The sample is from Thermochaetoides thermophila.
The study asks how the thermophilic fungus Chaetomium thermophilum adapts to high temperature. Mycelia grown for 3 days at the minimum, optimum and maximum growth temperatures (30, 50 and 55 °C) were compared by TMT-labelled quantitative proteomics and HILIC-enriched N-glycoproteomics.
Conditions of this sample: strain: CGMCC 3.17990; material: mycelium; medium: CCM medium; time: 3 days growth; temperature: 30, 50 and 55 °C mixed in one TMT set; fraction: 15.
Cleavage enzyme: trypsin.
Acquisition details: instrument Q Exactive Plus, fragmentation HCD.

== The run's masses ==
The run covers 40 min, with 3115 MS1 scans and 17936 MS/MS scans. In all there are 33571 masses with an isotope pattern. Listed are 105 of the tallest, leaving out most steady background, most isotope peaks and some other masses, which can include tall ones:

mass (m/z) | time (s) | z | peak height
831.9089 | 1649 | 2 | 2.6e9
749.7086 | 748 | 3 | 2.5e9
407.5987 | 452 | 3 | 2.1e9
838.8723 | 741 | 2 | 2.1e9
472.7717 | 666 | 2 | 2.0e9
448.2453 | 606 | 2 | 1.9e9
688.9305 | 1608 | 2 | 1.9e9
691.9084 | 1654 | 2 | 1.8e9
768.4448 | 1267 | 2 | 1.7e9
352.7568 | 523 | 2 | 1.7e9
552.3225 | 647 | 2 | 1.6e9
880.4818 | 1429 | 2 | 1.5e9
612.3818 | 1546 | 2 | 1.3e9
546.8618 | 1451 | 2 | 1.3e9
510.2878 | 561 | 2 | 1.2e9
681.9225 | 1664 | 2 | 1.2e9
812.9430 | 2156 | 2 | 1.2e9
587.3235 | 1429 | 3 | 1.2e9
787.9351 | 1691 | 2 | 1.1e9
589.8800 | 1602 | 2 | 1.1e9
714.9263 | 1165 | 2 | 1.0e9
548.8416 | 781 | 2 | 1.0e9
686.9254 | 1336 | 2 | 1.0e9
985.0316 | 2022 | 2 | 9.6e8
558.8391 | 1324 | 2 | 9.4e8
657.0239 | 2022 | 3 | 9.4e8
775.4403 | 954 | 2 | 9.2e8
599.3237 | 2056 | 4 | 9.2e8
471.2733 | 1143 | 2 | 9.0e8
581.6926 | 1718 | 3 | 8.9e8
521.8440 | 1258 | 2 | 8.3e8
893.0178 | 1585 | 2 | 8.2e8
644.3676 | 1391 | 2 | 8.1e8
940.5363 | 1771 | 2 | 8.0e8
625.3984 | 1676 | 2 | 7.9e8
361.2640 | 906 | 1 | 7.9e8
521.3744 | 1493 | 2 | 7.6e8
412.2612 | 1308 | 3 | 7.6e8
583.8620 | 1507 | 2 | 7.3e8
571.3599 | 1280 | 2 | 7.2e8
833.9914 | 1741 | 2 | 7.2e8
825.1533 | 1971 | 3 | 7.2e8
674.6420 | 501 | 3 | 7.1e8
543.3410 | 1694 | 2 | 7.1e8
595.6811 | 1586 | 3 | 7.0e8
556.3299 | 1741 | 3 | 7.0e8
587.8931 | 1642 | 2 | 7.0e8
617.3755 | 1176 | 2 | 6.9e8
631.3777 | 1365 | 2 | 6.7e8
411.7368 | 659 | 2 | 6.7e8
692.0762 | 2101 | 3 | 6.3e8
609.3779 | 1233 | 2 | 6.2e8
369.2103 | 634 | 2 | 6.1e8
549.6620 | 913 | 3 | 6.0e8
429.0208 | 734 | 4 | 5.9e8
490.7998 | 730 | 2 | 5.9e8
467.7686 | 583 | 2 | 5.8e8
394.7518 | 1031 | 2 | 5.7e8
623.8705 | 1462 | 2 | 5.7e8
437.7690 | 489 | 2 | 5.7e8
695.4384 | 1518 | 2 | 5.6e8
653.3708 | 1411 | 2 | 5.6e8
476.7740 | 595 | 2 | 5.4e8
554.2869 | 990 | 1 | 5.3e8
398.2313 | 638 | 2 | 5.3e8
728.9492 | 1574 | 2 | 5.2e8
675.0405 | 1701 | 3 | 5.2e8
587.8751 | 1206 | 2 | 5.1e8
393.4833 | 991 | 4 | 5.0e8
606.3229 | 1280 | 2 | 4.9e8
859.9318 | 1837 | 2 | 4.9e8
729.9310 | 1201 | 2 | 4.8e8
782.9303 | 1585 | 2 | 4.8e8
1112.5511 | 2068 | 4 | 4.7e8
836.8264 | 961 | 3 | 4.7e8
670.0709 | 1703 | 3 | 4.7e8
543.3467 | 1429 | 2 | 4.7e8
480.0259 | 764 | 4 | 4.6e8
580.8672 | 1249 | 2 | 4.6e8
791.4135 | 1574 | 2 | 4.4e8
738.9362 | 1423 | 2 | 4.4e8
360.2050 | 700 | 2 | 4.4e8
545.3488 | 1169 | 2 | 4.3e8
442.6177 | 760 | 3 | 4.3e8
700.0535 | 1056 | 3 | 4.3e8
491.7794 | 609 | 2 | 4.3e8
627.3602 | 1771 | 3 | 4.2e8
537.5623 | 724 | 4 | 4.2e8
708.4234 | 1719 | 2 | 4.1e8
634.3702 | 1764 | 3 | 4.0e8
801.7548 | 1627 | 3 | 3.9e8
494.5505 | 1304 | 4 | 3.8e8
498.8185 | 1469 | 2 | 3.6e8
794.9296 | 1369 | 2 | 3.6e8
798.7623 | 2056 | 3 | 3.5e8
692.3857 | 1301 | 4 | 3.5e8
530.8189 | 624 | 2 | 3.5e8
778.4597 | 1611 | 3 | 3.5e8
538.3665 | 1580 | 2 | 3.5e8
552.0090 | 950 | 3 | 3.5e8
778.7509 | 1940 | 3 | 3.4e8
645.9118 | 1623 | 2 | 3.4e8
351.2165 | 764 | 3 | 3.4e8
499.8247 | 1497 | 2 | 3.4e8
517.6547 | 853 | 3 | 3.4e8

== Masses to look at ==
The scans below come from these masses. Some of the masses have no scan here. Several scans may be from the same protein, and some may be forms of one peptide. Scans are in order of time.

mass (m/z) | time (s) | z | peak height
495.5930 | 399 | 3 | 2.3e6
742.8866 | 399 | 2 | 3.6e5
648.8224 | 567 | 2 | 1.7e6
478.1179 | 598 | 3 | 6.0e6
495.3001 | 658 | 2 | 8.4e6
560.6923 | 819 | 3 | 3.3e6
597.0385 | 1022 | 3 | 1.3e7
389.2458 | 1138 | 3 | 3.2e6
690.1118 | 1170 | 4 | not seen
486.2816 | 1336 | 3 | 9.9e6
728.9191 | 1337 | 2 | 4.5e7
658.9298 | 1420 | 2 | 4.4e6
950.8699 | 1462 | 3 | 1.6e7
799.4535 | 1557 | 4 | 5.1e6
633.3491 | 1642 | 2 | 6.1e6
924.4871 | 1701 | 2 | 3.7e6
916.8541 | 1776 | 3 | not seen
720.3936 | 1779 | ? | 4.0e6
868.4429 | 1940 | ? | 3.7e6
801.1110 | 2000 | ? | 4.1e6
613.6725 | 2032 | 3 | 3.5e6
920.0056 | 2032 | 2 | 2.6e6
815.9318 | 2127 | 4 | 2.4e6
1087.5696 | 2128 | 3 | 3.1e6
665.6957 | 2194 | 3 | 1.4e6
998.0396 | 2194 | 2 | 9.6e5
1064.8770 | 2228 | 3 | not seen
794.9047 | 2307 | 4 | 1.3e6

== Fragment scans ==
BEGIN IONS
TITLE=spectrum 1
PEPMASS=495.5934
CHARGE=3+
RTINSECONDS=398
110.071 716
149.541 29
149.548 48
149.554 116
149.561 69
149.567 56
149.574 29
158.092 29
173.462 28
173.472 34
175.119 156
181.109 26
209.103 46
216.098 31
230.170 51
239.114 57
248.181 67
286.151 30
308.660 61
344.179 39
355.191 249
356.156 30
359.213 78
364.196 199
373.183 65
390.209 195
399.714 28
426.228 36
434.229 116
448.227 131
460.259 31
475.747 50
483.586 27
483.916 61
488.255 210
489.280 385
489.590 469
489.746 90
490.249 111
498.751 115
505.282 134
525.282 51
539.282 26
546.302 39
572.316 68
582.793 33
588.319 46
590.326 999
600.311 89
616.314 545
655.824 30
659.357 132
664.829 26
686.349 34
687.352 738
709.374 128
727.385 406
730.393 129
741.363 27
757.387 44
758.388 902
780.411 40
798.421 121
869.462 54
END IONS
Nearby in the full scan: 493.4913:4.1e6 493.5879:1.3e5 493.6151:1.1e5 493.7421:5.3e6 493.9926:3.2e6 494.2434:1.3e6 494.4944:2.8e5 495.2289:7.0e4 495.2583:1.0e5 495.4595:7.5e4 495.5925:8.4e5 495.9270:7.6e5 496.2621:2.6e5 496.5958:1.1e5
Interpreted peaks: {"y1": 175.119, "y3": 390.209, "y4": 489.280, "y5": 590.326, "y6": 727.385, "y6++": 364.196, "y7": 798.421, "y7++": 399.714, "y8": 869.462, "b1": 359.213, "b2": 488.255, "b3": 616.314, "b4": 687.352, "b5": 758.388, "b6++": 448.227, "b7++": 498.751, "b10++": 655.824, "y1-NH3": 158.092, "y2-NH3": 286.151, "y3-NH3": 373.183, "y5-H2O": 572.316, "y6-H2O": 709.374, "y6-H2O++": 355.191, "y7-H2O": 780.411, "y8-H2O++": 426.228, "b5-NH3": 741.363, "b7-H2O++": 489.746, "b8-H2O++": 539.282, "b9-H2O++": 582.793, "a2": 460.259, "a3": 588.319, "a4": 659.357, "a5": 730.393, "precursor-H2O+++": 489.590, "internal AH-CO": 181.109, "internal AH": 209.103, "internal SQ": 216.098, "internal HT": 239.114, "Imm-H": 110.071, "tag ion": 230.170, "b7-H2O++ M+1": 490.249}
Match: [+229.1629]-EEQAAHTVSQR (prob. 99%)
Source protein: Uncharacterized protein (CTHT_0002640, G0RZE1, Chaetomium thermophilum)

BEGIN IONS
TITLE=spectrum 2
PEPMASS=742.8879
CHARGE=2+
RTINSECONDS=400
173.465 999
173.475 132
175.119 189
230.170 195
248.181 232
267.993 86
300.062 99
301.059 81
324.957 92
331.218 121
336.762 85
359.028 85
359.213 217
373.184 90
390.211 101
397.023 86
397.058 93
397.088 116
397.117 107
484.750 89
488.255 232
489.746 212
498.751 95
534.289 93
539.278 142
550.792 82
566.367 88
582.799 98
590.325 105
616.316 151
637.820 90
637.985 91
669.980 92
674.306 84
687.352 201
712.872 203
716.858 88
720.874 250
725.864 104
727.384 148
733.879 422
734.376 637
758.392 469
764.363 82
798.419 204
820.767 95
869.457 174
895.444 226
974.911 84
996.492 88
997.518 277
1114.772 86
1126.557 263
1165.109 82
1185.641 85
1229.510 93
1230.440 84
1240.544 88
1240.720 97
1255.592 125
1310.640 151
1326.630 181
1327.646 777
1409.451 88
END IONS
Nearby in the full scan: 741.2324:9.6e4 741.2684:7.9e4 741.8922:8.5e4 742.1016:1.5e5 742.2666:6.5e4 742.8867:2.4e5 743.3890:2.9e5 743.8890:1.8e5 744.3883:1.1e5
Same neutral mass as scan 1, in a different charge state and at about the same time. Shared peaks include scan 1's b5, b7++, y1, y3, y5, y6, y7 and y8.
Interpreted peaks: {"y1": 175.119, "y3": 390.211, "y5": 590.325, "y6": 727.384, "y7": 798.419, "y8": 869.457, "y9": 997.518, "y10": 1126.557, "b1": 359.213, "b2": 488.255, "b3": 616.316, "b4": 687.352, "b5": 758.392, "b6": 895.444, "b7": 996.492, "b7++": 498.751, "b10": 1310.640, "y3-NH3": 373.184, "b7-H2O++": 489.746, "b8-H2O++": 539.278, "b9-H2O++": 582.799, "a1": 331.218, "precursor-H2O++": 733.879, "precursor-NH3++": 734.376, "tag ion": 230.170}
Match: [+229.1629]-EEQAAHTVSQR (prob. 99%)
Source protein: Uncharacterized protein (CTHT_0002640, G0RZE1, Chaetomium thermophilum)

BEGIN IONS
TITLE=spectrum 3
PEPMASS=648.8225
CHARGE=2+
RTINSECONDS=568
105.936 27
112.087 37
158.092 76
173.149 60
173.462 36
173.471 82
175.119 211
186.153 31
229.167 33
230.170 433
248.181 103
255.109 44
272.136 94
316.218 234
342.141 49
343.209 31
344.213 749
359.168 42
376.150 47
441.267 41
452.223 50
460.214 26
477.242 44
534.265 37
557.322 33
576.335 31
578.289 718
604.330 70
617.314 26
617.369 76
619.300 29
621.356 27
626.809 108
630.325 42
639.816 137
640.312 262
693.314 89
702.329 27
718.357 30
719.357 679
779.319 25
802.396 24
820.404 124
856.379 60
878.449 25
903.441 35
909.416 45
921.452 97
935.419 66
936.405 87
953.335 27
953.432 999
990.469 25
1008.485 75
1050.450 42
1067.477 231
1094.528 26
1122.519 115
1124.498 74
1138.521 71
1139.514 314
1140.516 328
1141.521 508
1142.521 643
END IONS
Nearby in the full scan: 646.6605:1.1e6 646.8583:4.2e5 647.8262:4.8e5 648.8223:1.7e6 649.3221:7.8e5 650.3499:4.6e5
Interpreted peaks: {"y1": 175.119, "y4": 477.242, "y5": 578.289, "y6": 693.314, "y7": 856.379, "y8": 953.432, "b1": 344.213, "b2": 441.267, "b3": 604.330, "b4": 719.357, "b5": 820.404, "b6": 921.452, "b7": 1008.485, "b8": 1122.519, "y1-NH3": 158.092, "y2-NH3": 272.136, "y3-NH3": 359.168, "y4-NH3": 460.214, "y8-H2O": 935.419, "y8-NH3": 936.405, "b4-NH3": 702.329, "b5-H2O": 802.396, "b6-H2O": 903.441, "b7-H2O": 990.469, "a1": 316.218, "a3": 576.335, "a8": 1094.528, "precursor-H2O++": 639.816, "precursor-NH3++": 640.312, "internal PYN[+0.9840]": 376.150, "Imm-R-NH3": 112.087, "tag ion": 230.170}
Match: [+229.1629]-NPYN[+0.9840]TTSNR (prob. 99%)
Source protein: Ribosomal protein l34-like protein (CTHT_0071430, G0SFN0, Chaetomium thermophilum)

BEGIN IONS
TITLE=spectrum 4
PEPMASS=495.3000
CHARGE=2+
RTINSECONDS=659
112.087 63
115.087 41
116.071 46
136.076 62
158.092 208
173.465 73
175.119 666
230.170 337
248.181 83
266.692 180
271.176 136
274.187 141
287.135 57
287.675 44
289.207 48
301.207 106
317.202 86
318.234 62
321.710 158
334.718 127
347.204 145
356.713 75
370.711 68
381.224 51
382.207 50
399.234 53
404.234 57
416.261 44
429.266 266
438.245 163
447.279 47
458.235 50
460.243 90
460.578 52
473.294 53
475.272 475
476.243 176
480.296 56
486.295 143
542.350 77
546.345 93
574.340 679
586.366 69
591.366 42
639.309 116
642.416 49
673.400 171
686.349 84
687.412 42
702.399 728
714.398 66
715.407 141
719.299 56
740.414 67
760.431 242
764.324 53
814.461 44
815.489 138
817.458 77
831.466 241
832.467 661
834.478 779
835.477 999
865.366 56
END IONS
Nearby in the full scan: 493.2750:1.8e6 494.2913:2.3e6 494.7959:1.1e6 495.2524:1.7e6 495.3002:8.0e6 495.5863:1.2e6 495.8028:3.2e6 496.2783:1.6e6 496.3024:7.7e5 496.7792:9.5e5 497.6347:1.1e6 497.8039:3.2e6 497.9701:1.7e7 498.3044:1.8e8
Interpreted peaks: {"y1": 175.119, "y3": 416.261, "y5": 586.366, "y6": 673.400, "b1": 317.202, "b2": 404.234, "b3": 475.272, "b4": 574.340, "b5": 702.399, "b6": 815.489, "y1-NH3": 158.092, "y2-NH3": 271.176, "y3-NH3": 399.234, "a1": 289.207, "a3": 447.279, "a4": 546.345, "precursor-H2O++": 486.295, "Imm-R-NH3": 112.087, "tag ion": 230.170}
Match: [+229.1629]-SSAVQLR (prob. 99%)
Source protein: Uncharacterized protein (CTHT_0010190, G0S0J0, Chaetomium thermophilum)

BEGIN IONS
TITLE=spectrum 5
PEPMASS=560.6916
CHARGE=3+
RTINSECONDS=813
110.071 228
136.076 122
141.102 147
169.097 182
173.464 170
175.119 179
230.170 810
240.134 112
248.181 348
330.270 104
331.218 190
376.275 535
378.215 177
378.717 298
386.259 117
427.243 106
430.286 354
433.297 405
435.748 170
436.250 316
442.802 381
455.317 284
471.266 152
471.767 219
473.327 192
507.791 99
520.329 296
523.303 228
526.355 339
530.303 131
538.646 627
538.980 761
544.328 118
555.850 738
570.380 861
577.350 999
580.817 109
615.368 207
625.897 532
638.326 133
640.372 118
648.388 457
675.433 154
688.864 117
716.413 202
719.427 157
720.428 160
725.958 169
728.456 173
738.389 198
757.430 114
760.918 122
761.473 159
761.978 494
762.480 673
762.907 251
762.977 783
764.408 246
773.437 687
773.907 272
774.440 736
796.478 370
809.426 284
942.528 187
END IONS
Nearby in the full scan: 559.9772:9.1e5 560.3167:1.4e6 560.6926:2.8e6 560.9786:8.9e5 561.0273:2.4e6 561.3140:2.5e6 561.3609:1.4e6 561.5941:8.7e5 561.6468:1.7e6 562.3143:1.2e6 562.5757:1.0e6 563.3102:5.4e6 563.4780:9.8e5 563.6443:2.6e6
Interpreted peaks: {"y1": 376.275, "y2": 473.327, "y3": 570.380, "y5": 796.478, "y7++": 625.897, "y8++": 675.433, "b1": 331.218, "b2": 430.286, "b4++": 442.802, "b6++": 555.850, "y2-H2O": 455.317, "tag ion": 230.170}
Match: [+229.1629]-TVPK[+229.1629]PEPPK[+229.1629] (prob. 99%)
Source protein: MICOS complex subunit MIC60 (CTHT_0073820, G0SHY5, Chaetomium thermophilum)

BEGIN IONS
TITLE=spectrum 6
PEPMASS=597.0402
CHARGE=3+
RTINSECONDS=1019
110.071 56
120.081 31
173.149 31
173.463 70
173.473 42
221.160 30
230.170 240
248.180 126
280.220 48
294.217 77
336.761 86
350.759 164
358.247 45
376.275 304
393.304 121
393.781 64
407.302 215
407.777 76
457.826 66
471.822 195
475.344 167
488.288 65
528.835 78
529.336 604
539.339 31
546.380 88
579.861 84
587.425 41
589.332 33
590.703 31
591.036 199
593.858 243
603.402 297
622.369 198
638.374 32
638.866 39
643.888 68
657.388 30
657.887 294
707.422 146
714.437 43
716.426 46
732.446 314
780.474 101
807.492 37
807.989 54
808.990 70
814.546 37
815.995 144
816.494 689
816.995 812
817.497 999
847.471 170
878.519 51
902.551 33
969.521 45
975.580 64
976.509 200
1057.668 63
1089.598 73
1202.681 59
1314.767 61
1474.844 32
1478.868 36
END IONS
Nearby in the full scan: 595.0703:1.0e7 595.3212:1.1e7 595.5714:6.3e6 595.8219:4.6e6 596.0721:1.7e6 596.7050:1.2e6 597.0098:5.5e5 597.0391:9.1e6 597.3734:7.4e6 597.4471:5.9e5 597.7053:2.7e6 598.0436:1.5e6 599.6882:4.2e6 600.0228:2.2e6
Interpreted peaks: {"y1": 376.275, "y2": 475.344, "y3": 546.380, "y4": 603.402, "y5": 732.446, "y6": 847.471, "y7": 976.509, "y8": 1089.598, "y9": 1202.681, "b1": 587.425, "b1++": 294.217, "b2++": 350.759, "b3++": 407.302, "b4++": 471.822, "b5": 1057.668, "b5++": 529.336, "b6++": 593.858, "b7++": 622.369, "b8": 1314.767, "b8++": 657.887, "b9++": 707.422, "y5-H2O": 714.437, "precursor-H2O+++": 591.036, "tag ion": 230.170}
Match: [+229.1629]-K[+229.1629]LIEDEGAVK[+229.1629] (prob. 99%)
Source protein: Bud site selection protein (CTHT_0035890, G0S724, Chaetomium thermophilum)

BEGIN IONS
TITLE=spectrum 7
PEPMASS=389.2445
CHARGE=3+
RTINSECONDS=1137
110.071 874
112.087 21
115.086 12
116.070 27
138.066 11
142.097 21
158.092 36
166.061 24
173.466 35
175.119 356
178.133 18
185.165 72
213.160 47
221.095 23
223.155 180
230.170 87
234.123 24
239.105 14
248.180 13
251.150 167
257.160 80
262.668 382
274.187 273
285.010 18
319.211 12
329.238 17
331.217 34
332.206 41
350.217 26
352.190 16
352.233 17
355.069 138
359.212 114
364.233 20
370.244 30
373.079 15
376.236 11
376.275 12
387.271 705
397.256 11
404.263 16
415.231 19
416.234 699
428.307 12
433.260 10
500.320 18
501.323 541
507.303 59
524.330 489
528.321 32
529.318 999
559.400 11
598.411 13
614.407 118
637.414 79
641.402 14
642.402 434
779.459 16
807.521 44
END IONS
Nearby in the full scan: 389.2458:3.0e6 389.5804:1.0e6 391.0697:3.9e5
Interpreted peaks: {"y1": 175.119, "y2": 274.187, "y3": 387.271, "y4": 524.330, "y4++": 262.668, "y5": 637.414, "y5++": 319.211, "y7": 807.521, "y7++": 404.263, "b1": 359.212, "b2": 416.234, "b3": 529.318, "b4": 642.402, "b5": 779.459, "y1-NH3": 158.092, "y2-NH3": 257.160, "y3-NH3": 370.244, "y4-NH3": 507.303, "a1": 331.217, "a3": 501.323, "a4": 614.407, "internal IV-CO": 185.165, "internal IV": 213.160, "internal LH-CO": 223.155, "internal LH": 251.150, "internal HIV": 350.217, "internal LLH": 364.233, "Imm-H": 110.071, "Imm-R-NH3": 112.087, "tag ion": 230.170}
Match: [+229.1629]-EGLLHIVR (prob. 99%)
Source protein: Vps41 beta-propeller domain-containing protein (CTHT_0020120, G0S390, Chaetomium thermophilum)

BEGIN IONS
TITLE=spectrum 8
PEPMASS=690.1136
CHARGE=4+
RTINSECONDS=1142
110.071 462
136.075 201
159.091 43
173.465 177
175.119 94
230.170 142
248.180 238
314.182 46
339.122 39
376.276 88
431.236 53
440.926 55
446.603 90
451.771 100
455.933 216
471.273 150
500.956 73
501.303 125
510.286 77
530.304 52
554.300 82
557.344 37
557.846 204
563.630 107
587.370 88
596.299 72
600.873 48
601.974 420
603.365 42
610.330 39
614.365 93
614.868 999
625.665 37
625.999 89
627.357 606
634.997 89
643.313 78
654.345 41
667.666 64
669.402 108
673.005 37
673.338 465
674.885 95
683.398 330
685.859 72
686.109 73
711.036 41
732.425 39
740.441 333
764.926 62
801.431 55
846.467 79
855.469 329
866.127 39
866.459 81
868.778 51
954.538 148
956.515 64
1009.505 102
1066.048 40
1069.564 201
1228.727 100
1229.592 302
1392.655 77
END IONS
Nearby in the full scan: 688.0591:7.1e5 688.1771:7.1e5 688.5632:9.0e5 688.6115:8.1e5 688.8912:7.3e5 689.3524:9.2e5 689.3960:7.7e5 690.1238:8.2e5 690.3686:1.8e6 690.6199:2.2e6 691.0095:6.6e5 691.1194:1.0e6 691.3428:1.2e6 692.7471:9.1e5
Interpreted peaks: {"y1": 175.119, "y3": 431.236, "y4": 530.304, "y5": 627.357, "y5++": 314.182, "y6": 740.441, "y7": 855.469, "y8": 954.538, "y9": 1069.564, "y10": 1229.592, "y11": 1392.655, "b4++": 451.771, "b5++": 501.303, "b6++": 557.846, "b7": 1228.727, "b7++": 614.868, "b8++": 683.398, "b8+++": 455.933, "b9++": 764.926, "b9+++": 510.286, "b10+++": 563.630, "b11+++": 601.974, "b12+++": 634.997, "b13++": 1009.505, "b13+++": 673.338, "b14++": 1066.048, "b14+++": 711.036, "y5-NH3": 610.330, "b8-NH3++": 674.885, "precursor-NH3++++": 685.859, "Imm-H": 110.071, "Imm-Y": 136.075, "tag ion": 230.170, "precursor-NH3++++ M+1": 686.109}
Match: [+229.1629]-K[+229.1629]GEEVLNHYC[+57.0215]DVDLPVQQR (prob. 99%)
Source protein: SET domain-containing protein (CTHT_0025380, G0S5Y6, Chaetomium thermophilum)

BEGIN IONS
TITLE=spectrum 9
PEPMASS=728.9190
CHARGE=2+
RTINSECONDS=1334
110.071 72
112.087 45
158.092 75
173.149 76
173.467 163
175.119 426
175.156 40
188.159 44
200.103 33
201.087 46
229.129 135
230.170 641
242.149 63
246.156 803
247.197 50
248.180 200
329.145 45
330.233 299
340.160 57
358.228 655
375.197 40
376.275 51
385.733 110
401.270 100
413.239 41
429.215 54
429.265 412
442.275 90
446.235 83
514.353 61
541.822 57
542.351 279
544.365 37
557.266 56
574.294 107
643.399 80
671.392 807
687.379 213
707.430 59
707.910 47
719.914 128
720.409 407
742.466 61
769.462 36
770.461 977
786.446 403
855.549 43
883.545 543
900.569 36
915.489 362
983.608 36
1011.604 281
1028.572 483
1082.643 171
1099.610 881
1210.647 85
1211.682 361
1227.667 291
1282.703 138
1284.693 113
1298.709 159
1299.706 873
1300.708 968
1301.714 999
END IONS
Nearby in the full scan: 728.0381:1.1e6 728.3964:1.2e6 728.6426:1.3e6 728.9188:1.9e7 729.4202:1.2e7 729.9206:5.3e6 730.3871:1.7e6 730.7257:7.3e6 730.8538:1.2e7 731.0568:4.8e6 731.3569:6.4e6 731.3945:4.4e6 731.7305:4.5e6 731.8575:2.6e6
Interpreted peaks: {"y1": 175.119, "y2": 246.156, "y3": 375.197, "y4": 446.235, "y5": 574.294, "y6": 687.379, "y7": 786.446, "y8": 915.489, "y9": 1028.572, "y10": 1099.610, "b1": 358.228, "b2": 429.265, "b3": 542.351, "b4": 671.392, "b5": 770.461, "b6": 883.545, "b7": 1011.604, "b8": 1082.643, "b9": 1211.682, "y1-NH3": 158.092, "y2-NH3": 229.129, "y5-NH3": 557.266, "a1": 330.233, "a2": 401.270, "a3": 514.353, "a4": 643.399, "a5": 742.466, "a6": 855.549, "a7": 983.608, "precursor-H2O++": 719.914, "precursor-NH3++": 720.409, "internal QA": 200.103, "internal AE": 201.087, "internal IQ": 242.149, "internal QAE": 329.145, "internal ALEV": 413.239, "Imm-R-NH3": 112.087, "tag ion": 230.170}
Match: [+229.1629]-QALEVIQAEAR (prob. 99%)
Source protein: MICOS complex subunit MIC60 (CTHT_0073820, G0SHY5, Chaetomium thermophilum)

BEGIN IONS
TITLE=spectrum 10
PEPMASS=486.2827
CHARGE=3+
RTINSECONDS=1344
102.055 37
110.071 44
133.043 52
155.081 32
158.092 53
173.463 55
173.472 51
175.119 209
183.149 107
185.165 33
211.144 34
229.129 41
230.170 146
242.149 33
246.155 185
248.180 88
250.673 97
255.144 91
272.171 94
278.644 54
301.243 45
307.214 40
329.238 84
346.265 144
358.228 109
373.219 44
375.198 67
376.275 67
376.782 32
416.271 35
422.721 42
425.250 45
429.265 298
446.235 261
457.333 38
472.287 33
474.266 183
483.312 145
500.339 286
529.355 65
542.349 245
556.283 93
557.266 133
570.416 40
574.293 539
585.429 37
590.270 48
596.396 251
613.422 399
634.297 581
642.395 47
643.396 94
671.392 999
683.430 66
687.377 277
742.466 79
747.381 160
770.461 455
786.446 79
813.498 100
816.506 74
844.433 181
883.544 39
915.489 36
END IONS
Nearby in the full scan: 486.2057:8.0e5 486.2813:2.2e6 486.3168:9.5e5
The same neutral mass as scan 9, in a different charge state and at about the same time. Recurring here: that scan's y1, y2, y3, y4, y5, y6, y7 and y8.
Interpreted peaks: {"y1": 175.119, "y2": 246.155, "y3": 375.198, "y4": 446.235, "y5": 574.293, "y6": 687.377, "y7": 786.446, "y8": 915.489, "b1": 358.228, "b2": 429.265, "b3": 542.349, "b4": 671.392, "b5": 770.461, "b6": 883.544, "y1-NH3": 158.092, "y2-NH3": 229.129, "y5-H2O": 556.283, "y5-NH3": 557.266, "y5-H2O++": 278.644, "a4": 643.396, "a5": 742.466, "internal IQ": 242.149, "Imm-E": 102.055, "tag ion": 230.170}
Match: [+229.1629]-QALEVIQAEAR (prob. 99%)
Source protein: MICOS complex subunit MIC60 (CTHT_0073820, G0SHY5, Chaetomium thermophilum)

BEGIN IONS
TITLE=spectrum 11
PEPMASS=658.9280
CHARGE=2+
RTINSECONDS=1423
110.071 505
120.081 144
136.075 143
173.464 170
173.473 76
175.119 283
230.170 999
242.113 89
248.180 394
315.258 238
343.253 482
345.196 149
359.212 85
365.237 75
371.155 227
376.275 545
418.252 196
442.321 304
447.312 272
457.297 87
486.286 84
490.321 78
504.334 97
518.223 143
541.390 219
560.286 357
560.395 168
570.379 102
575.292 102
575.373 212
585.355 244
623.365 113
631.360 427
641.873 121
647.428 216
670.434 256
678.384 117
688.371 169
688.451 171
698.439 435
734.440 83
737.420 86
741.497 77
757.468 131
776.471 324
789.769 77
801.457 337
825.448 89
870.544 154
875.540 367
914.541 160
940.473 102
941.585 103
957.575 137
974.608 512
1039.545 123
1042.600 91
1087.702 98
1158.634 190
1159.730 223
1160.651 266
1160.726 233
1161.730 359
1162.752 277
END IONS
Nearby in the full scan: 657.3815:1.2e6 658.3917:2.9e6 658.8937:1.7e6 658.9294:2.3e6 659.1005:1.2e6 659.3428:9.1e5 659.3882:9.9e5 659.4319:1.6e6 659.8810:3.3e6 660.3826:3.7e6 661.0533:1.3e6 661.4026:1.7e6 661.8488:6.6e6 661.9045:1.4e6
Interpreted peaks: {"y1": 376.275, "y2": 447.312, "y3": 560.395, "y4": 647.428, "y5": 776.471, "y6": 875.540, "y7": 974.608, "b1": 343.253, "b2": 442.321, "b3": 541.390, "b4": 670.434, "b5": 757.468, "b6": 870.544, "b7": 941.585, "y7-NH3": 957.575, "a1": 315.258, "tag ion": 230.170}
Match: [+229.1629]-IVVESLAK[+229.1629] (prob. 99%)
Source protein: Vps41 beta-propeller domain-containing protein (CTHT_0020120, G0S390, Chaetomium thermophilum)

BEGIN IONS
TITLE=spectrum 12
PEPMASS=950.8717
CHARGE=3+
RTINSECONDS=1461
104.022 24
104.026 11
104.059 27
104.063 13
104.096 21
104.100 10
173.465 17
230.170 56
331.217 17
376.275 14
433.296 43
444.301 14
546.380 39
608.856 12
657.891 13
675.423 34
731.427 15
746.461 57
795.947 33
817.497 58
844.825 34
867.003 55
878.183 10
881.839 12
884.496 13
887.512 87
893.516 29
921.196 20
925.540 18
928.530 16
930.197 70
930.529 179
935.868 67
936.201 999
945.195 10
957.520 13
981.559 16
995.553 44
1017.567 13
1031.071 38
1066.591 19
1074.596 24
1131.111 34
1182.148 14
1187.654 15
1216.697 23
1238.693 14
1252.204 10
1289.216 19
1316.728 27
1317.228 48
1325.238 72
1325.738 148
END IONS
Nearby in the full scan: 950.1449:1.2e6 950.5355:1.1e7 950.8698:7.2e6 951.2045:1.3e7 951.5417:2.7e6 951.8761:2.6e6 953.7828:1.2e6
Interpreted peaks: none
Match: none found

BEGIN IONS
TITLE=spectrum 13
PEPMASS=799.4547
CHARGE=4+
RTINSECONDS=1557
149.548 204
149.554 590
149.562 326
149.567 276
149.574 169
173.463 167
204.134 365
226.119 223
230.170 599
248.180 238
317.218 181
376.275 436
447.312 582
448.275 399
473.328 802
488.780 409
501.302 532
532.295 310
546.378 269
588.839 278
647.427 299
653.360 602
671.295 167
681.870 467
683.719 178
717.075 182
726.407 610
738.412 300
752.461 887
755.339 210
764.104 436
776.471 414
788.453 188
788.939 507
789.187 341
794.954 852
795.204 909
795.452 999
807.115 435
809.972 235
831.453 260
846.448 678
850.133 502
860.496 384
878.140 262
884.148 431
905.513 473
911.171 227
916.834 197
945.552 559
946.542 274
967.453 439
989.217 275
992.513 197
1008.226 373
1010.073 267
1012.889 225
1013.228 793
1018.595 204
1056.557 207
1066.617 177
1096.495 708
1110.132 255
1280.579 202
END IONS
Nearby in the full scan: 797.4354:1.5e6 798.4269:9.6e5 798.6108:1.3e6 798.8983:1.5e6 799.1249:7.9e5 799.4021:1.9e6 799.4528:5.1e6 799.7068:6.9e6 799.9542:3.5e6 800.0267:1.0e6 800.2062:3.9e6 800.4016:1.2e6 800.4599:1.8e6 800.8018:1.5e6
Interpreted peaks: {"y1": 376.275, "y2": 447.312, "y3": 546.378, "y4": 647.427, "y5": 776.471, "y6": 905.513, "y7": 1018.595, "y9++": 752.461, "y10++": 809.972, "y11++": 860.496, "y13++": 945.552, "y14++": 1010.073, "y15++": 1066.617, "y16++": 1110.132, "b4++": 488.780, "b5++": 532.295, "b6++": 588.839, "b7++": 653.360, "b8++": 681.870, "b9++": 738.412, "b10++": 788.939, "b11++": 846.448, "b12+++": 683.719, "b13+++": 726.407, "b14+++": 764.104, "b15+++": 807.115, "b16+++": 850.133, "b18+++": 916.834, "precursor-H2O++++": 794.954, "precursor-NH3++++": 795.204, "tag ion": 230.170, "precursor-NH3++++ M+1": 795.452}
Match: [+229.1629]-EK[+229.1629]MESLEGLTDK[+229.1629]QIEETVAK[+229.1629] (prob. 99%)
Source protein: NADH dehydrogenase-like protein (CTHT_0014320, G0S1P3, Chaetomium thermophilum)

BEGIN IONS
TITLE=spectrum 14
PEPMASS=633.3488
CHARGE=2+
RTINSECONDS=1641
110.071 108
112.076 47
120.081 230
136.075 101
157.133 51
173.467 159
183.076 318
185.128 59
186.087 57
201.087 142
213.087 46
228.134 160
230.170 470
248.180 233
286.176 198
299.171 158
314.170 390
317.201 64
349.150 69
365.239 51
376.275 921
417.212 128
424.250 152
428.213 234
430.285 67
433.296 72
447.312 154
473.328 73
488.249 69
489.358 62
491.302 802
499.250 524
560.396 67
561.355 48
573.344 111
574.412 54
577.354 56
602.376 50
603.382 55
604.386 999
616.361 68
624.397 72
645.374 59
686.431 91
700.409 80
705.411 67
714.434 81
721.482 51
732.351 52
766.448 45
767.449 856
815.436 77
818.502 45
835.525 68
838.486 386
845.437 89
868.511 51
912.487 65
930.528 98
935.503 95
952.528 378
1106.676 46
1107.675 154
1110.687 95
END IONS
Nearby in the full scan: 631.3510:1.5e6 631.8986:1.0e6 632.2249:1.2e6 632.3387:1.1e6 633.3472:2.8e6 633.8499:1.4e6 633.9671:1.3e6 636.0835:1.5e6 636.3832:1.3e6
Interpreted peaks: {"y1": 376.275, "y2": 491.302, "y3": 604.386, "y4": 767.449, "y5": 838.486, "y6": 952.528, "b2": 201.087, "b3": 314.170, "b4": 428.213, "b5": 499.250, "y6-NH3": 935.503, "b2-H2O": 183.076, "a3": 286.176, "internal AL-CO": 157.133, "internal AL": 185.128, "internal NA": 186.087, "internal LN": 228.134, "internal ALN": 299.171, "internal NAY": 349.150, "Imm-Y": 136.075, "tag ion": 230.170}
Match: [+42.0106]-SALNAYIDK[+229.1629] (prob. 99%)
Source protein: LSM2-LSM8 complex subunit LSM8 (LSM8, G0SEY1, Chaetomium thermophilum)

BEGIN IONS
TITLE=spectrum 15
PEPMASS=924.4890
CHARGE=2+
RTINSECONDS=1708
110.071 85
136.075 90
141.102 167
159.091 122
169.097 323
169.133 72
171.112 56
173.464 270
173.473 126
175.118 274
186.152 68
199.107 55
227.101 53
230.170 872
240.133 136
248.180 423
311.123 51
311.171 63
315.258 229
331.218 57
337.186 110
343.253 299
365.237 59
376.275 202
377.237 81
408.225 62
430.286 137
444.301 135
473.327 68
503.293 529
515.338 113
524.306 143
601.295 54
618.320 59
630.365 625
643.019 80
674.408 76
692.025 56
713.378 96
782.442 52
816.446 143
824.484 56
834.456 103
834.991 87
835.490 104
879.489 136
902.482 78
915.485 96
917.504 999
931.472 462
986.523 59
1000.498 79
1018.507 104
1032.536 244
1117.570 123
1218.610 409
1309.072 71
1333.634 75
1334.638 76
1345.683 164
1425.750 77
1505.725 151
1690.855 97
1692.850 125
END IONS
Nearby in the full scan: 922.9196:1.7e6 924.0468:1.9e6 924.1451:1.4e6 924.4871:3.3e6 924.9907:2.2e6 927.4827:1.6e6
Interpreted peaks: {"y1": 175.118, "y4": 503.293, "y5": 618.320, "y8": 917.504, "y9": 1032.536, "y10": 1218.610, "y11": 1333.634, "y13": 1505.725, "b1": 343.253, "b2": 444.301, "b3": 515.338, "b4": 630.365, "b5": 816.446, "b6": 931.472, "b7": 1018.507, "b8": 1117.570, "b10": 1345.683, "y5-NH3": 601.295, "b7-H2O": 1000.498, "a1": 315.258, "precursor-H2O++": 915.485, "Imm-W": 159.091, "tag ion": 230.170, "y11 M+1": 1334.638}
Match: [+229.1629]-LTADWN[+0.9840]SVIDTNLR (prob. 99%)
Source protein: MICOS complex subunit MIC60 (CTHT_0073820, G0SHY5, Chaetomium thermophilum)

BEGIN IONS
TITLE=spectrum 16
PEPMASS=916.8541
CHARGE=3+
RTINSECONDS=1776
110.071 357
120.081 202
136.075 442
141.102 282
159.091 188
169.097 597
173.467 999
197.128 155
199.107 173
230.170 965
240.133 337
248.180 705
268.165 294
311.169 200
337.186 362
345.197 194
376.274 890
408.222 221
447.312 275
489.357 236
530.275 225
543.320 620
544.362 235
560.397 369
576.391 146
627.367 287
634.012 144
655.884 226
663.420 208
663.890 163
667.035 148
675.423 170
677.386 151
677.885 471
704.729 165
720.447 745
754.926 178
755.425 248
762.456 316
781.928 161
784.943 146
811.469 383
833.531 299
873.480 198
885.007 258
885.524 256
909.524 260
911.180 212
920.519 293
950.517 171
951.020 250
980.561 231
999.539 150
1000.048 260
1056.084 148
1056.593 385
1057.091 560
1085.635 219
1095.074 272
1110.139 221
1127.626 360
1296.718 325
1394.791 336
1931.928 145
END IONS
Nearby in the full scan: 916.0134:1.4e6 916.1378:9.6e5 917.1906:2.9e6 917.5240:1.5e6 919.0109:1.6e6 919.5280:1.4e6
Interpreted peaks: {"y1": 376.274, "y2": 447.312, "y3": 560.397, "y4": 675.423, "y5": 762.456, "y6": 909.524, "y7": 980.561, "y8": 1127.626, "y11": 1394.791, "y17++": 1110.139, "b1": 345.197, "b3": 530.275, "b6": 1085.635, "b6++": 543.320, "b8++": 627.367, "b9++": 677.885, "b11++": 754.926, "b12++": 811.469, "b13++": 885.007, "b14++": 920.519, "b17++": 1095.074, "precursor-NH3+++": 911.180, "internal PGI": 268.165, "Imm-F": 120.081, "tag ion": 230.170, "b11++ M+1": 755.425}
Match: [+229.1629]-DANPTK[+229.1629]PATPGIFAFSDLAK[+229.1629] (prob. 99%)
Source protein: Putative rab guanyl-nucleotide exchange factor (CTHT_0000130, G0RXR6, Chaetomium thermophilum)

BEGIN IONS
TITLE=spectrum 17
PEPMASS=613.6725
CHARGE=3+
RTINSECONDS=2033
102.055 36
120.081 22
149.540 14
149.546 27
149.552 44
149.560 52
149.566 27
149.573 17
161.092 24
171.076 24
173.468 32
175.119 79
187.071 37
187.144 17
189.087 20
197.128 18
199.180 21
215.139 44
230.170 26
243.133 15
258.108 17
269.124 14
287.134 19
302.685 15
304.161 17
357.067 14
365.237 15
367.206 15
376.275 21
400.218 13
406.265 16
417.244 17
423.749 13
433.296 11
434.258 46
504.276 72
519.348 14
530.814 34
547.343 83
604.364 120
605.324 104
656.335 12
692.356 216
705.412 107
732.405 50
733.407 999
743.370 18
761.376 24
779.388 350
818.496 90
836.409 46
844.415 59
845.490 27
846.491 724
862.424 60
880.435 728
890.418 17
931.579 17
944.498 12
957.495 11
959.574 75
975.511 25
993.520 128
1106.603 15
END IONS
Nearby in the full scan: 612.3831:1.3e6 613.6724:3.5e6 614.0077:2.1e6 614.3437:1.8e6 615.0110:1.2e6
Interpreted peaks: {"y1": 175.119, "y2": 304.161, "y3": 417.244, "y4": 504.276, "y5": 605.324, "y6": 692.356, "y7": 779.388, "y8": 880.435, "y9": 993.520, "y10": 1106.603, "b2": 434.258, "b3": 547.343, "b4": 604.364, "b5": 733.407, "b6": 846.491, "b7": 959.574, "y2-NH3": 287.134, "y3-NH3": 400.218, "y7-H2O": 761.376, "y8-H2O": 862.424, "y9-H2O": 975.511, "a2": 406.265, "a3": 519.348, "a5": 705.412, "a6": 818.496, "a7": 931.579, "internal TS-CO": 161.092, "internal TS-H2O": 171.076, "internal GE": 187.071, "internal IT-CO": 187.144, "internal TS": 189.087, "internal IT-H2O": 197.128, "internal IT": 215.139, "internal EL": 243.133, "Imm-E": 102.055, "Imm-F": 120.081, "tag ion": 230.170}
Match: [+229.1629]-GFLGELITSSTSLER (prob. 99%)
Source protein: Putative rab guanyl-nucleotide exchange factor (CTHT_0000130, G0RXR6, Chaetomium thermophilum)

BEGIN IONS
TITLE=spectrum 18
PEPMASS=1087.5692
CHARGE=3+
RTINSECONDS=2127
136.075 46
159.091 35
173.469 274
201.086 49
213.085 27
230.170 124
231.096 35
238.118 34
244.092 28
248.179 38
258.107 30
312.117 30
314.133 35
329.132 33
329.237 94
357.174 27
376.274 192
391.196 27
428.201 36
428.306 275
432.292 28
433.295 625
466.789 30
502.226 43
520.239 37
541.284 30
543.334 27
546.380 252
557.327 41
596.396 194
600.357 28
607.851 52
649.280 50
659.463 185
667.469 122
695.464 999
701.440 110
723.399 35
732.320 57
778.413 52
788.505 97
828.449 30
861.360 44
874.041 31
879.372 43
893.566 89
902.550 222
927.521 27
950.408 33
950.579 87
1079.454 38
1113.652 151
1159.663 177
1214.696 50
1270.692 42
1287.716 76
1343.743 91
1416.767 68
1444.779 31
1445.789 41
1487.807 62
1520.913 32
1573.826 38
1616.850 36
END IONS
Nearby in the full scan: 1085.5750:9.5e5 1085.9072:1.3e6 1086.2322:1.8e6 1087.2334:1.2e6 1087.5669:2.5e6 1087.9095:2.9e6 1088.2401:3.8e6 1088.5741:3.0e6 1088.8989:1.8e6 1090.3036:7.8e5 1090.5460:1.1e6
Interpreted peaks: {"y1": 376.274, "y2": 433.295, "y3": 546.380, "y4": 659.463, "y5": 788.505, "y6": 902.550, "y8": 1159.663, "y9": 1287.716, "y10": 1416.767, "y11": 1487.807, "y12": 1616.850, "b1": 329.237, "b2": 428.306, "b4": 596.396, "b5": 695.464, "b7": 893.566, "b8": 950.579, "b9": 1113.652, "b10": 1214.696, "b11": 1343.743, "b12": 1444.779, "b13": 1573.826, "y9-NH3": 1270.692, "a5": 667.469, "internal EA": 201.086, "internal TE-H2O": 213.085, "internal TE": 231.096, "internal NE": 244.092, "internal EQ": 258.107, "internal NEL": 357.174, "internal PTGYT": 520.239, "internal PTGYTE": 649.280, "Imm-Y": 136.075, "Imm-W": 159.091, "tag ion": 230.170, "b12 M+1": 1445.789}
Match: [+229.1629]-VVPAVPTGYTETEAEAEQAWNELIGK[+229.1629] (prob. 99%)
Source protein: Putative rab guanyl-nucleotide exchange factor (CTHT_0000130, G0RXR6, Chaetomium thermophilum)

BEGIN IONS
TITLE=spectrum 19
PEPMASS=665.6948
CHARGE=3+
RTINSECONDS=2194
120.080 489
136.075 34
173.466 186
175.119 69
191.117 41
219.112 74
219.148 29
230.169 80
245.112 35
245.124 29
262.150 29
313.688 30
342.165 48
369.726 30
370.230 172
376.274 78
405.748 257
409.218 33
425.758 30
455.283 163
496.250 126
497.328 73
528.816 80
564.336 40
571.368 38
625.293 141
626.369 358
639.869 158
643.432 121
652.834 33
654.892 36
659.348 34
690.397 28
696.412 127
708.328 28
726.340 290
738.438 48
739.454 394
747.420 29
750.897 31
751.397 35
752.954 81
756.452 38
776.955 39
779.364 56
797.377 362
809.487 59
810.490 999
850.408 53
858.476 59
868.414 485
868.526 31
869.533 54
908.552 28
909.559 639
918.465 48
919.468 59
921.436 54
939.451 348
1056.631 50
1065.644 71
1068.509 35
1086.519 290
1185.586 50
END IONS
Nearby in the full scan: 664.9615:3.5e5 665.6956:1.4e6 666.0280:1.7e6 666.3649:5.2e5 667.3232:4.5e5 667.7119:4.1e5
Interpreted peaks: {"y1": 175.119, "y2": 262.150, "y3": 409.218, "y4": 496.250, "y5": 625.293, "y6": 726.340, "y7": 797.377, "y8": 868.414, "y9": 939.451, "y10": 1086.519, "y11": 1185.586, "b3": 497.328, "b4": 626.369, "b5": 739.454, "b6": 810.490, "b7": 909.559, "b8": 1056.631, "y2-NH3": 245.124, "y6-H2O": 708.328, "y7-H2O": 779.364, "y8-H2O": 850.408, "y9-H2O": 921.436, "y10-H2O": 1068.509, "internal FA-CO": 191.117, "internal FA": 219.112, "Imm-F": 120.080, "tag ion": 230.169}
Match: [+229.1629]-PAVELAVFAAATESFSR (prob. 99%)
Source protein: hydroxymethylglutaryl-CoA lyase (CTHT_0015700, G0S221, Chaetomium thermophilum)

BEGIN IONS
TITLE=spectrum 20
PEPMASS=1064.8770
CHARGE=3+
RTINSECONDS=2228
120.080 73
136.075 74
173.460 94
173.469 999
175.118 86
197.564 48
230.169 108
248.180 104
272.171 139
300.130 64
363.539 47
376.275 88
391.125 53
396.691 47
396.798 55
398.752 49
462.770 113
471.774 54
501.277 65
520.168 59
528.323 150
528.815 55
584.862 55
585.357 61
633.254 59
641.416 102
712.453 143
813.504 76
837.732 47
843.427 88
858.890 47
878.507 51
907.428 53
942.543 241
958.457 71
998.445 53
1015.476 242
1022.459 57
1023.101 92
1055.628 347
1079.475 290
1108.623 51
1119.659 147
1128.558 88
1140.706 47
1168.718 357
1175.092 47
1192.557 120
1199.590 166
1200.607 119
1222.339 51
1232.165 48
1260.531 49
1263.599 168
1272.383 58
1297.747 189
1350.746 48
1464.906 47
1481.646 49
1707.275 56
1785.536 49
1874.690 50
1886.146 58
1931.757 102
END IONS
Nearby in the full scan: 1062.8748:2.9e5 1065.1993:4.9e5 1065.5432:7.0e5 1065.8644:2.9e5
Interpreted peaks: {"y1": 175.118, "y2": 272.171, "y5": 501.277, "y9": 907.428, "y10": 1022.459, "y11": 1079.475, "y12": 1192.557, "y13": 1263.599, "b4": 641.416, "b5": 712.453, "b6": 813.504, "b7": 942.543, "b8": 1055.628, "b9": 1168.718, "b10": 1297.747, "y9-CH4SO": 843.427, "y10-CH4SO": 958.457, "y11-CH4SO": 1015.476, "y12-CH4SO": 1128.558, "internal M[+15.9949]GAD": 391.125, "tag ion": 230.169}
Match: [+229.1629]-VAQIATELLEM[+15.9949]GADEIALGDTTGM[+15.9949]GTAPR (prob. 90%)
Source protein: hydroxymethylglutaryl-CoA lyase (CTHT_0015700, G0S221, Chaetomium thermophilum)

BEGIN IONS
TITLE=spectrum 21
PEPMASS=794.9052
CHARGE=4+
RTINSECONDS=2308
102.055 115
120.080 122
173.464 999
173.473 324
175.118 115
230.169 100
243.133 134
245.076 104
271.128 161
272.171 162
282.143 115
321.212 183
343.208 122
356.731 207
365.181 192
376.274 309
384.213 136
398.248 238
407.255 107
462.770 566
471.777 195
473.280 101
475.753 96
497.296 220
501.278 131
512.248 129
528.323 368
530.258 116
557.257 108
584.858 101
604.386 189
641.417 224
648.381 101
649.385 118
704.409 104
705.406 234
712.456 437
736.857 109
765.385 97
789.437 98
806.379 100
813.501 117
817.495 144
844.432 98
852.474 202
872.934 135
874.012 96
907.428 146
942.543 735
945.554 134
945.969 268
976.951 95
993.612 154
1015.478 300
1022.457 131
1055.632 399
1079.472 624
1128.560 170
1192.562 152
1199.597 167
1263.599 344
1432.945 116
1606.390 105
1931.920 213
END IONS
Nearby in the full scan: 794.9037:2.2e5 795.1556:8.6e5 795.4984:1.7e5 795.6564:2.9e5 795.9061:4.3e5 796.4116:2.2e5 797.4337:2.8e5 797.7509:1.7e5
Relative to scan 20, the neutral mass is about 16.02 Da lighter. Shared peaks include scan 20's y1, y2, y5, y9, y10, y11, y12 and y13.
Interpreted peaks: {"y1": 175.118, "y2": 272.171, "y3": 343.208, "y5": 501.278, "y8": 806.379, "y9": 907.428, "y10": 1022.457, "y11": 1079.472, "y12": 1192.562, "y13": 1263.599, "b4": 641.417, "b5": 712.456, "b6": 813.501, "b7": 942.543, "b8": 1055.632, "y11-CH4SO": 1015.478, "y12-CH4SO": 1128.560, "y13-CH4SO": 1199.597, "Imm-E": 102.055, "tag ion": 230.169}
Match: [+229.1629]-VAQIATELLEMGADEIALGDTTGM[+15.9949]GTAPR (prob. 99%)
Source protein: hydroxymethylglutaryl-CoA lyase (CTHT_0015700, G0S221, Chaetomium thermophilum)

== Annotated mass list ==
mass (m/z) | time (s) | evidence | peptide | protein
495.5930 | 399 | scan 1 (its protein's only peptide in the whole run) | [+229.1629]-EEQAAHTVSQR | Uncharacterized protein (G0RZE1) (rests on one peptide)
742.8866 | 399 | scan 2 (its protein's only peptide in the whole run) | [+229.1629]-EEQAAHTVSQR | Uncharacterized protein (G0RZE1) (rests on one peptide)
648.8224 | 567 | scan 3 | [+229.1629]-NPYN[+0.9840]TTSNR | Ribosomal protein l34-like protein (G0SFN0)
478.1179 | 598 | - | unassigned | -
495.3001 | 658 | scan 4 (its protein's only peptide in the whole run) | [+229.1629]-SSAVQLR | Uncharacterized protein (G0S0J0) (rests on one peptide)
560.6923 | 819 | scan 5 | [+229.1629]-TVPK[+229.1629]PEPPK[+229.1629] | MICOS complex subunit MIC60 (G0SHY5)
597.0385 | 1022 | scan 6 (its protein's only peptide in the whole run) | [+229.1629]-K[+229.1629]LIEDEGAVK[+229.1629] | Bud site selection protein (G0S724) (rests on one peptide)
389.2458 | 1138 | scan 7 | [+229.1629]-EGLLHIVR | Vps41 beta-propeller domain-containing protein (G0S390)
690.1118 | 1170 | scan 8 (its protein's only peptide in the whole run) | [+229.1629]-K[+229.1629]GEEVLNHYC[+57.0215]DVDLPVQQR | SET domain-containing protein (G0S5Y6) (rests on one peptide)
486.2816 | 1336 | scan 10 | [+229.1629]-QALEVIQAEAR | MICOS complex subunit MIC60 (G0SHY5)
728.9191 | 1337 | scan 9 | [+229.1629]-QALEVIQAEAR | MICOS complex subunit MIC60 (G0SHY5)
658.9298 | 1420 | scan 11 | [+229.1629]-IVVESLAK[+229.1629] | Vps41 beta-propeller domain-containing protein (G0S390)
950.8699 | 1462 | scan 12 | unassigned | -
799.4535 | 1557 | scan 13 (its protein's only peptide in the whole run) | [+229.1629]-EK[+229.1629]MESLEGLTDK[+229.1629]QIEETVAK[+229.1629] | NADH dehydrogenase-like protein (G0S1P3) (rests on one peptide)
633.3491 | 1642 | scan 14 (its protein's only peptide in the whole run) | [+42.0106]-SALNAYIDK[+229.1629] | LSM8 (rests on one peptide)
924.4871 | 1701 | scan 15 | [+229.1629]-LTADWN[+0.9840]SVIDTNLR | MICOS complex subunit MIC60 (G0SHY5)
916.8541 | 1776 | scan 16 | [+229.1629]-DANPTK[+229.1629]PATPGIFAFSDLAK[+229.1629] | Putative rab guanyl-nucleotide exchange factor (G0RXR6)
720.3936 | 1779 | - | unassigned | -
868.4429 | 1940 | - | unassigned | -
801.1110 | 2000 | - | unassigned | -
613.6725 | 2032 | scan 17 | [+229.1629]-GFLGELITSSTSLER | Putative rab guanyl-nucleotide exchange factor (G0RXR6)
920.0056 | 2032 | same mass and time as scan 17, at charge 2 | [+229.1629]-GFLGELITSSTSLER | Putative rab guanyl-nucleotide exchange factor (G0RXR6)
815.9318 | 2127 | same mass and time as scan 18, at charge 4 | [+229.1629]-VVPAVPTGYTETEAEAEQAWNELIGK[+229.1629] | Putative rab guanyl-nucleotide exchange factor (G0RXR6)
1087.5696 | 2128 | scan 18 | [+229.1629]-VVPAVPTGYTETEAEAEQAWNELIGK[+229.1629] | Putative rab guanyl-nucleotide exchange factor (G0RXR6)
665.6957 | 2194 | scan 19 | [+229.1629]-PAVELAVFAAATESFSR | hydroxymethylglutaryl-CoA lyase (G0S221)
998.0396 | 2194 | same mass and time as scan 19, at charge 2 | [+229.1629]-PAVELAVFAAATESFSR | hydroxymethylglutaryl-CoA lyase (G0S221)
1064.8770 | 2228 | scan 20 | [+229.1629]-VAQIATELLEM[+15.9949]GADEIALGDTTGM[+15.9949]GTAPR | hydroxymethylglutaryl-CoA lyase (G0S221)
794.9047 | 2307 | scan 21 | [+229.1629]-VAQIATELLEMGADEIALGDTTGM[+15.9949]GTAPR | hydroxymethylglutaryl-CoA lyase (G0S221)

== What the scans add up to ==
- Scans 5, 9, 10 and 15: 3 peptides of MICOS complex subunit MIC60 (CTHT_0073820, G0SHY5, Chaetomium thermophilum). These scans cover residues 258-266, 493-506 and 674-684 of its 693 residues.
- Scans 7 and 11: 2 peptides of Vps41 beta-propeller domain-containing protein (CTHT_0020120, G0S390, Chaetomium thermophilum). These scans cover residues 850-857 and 1130-1137 of its 1358 residues.
- Scans 16, 17 and 18: 3 peptides of Putative rab guanyl-nucleotide exchange factor (CTHT_0000130, G0RXR6, Chaetomium thermophilum). These scans cover residues 270-295, 861-875 and 1078-1097 of its 1545 residues.
- Scans 19, 20 and 21: 2 peptides of hydroxymethylglutaryl-CoA lyase (CTHT_0015700, G0S221, Chaetomium thermophilum). These scans cover residues 176-192 and 247-275 of its 398 residues.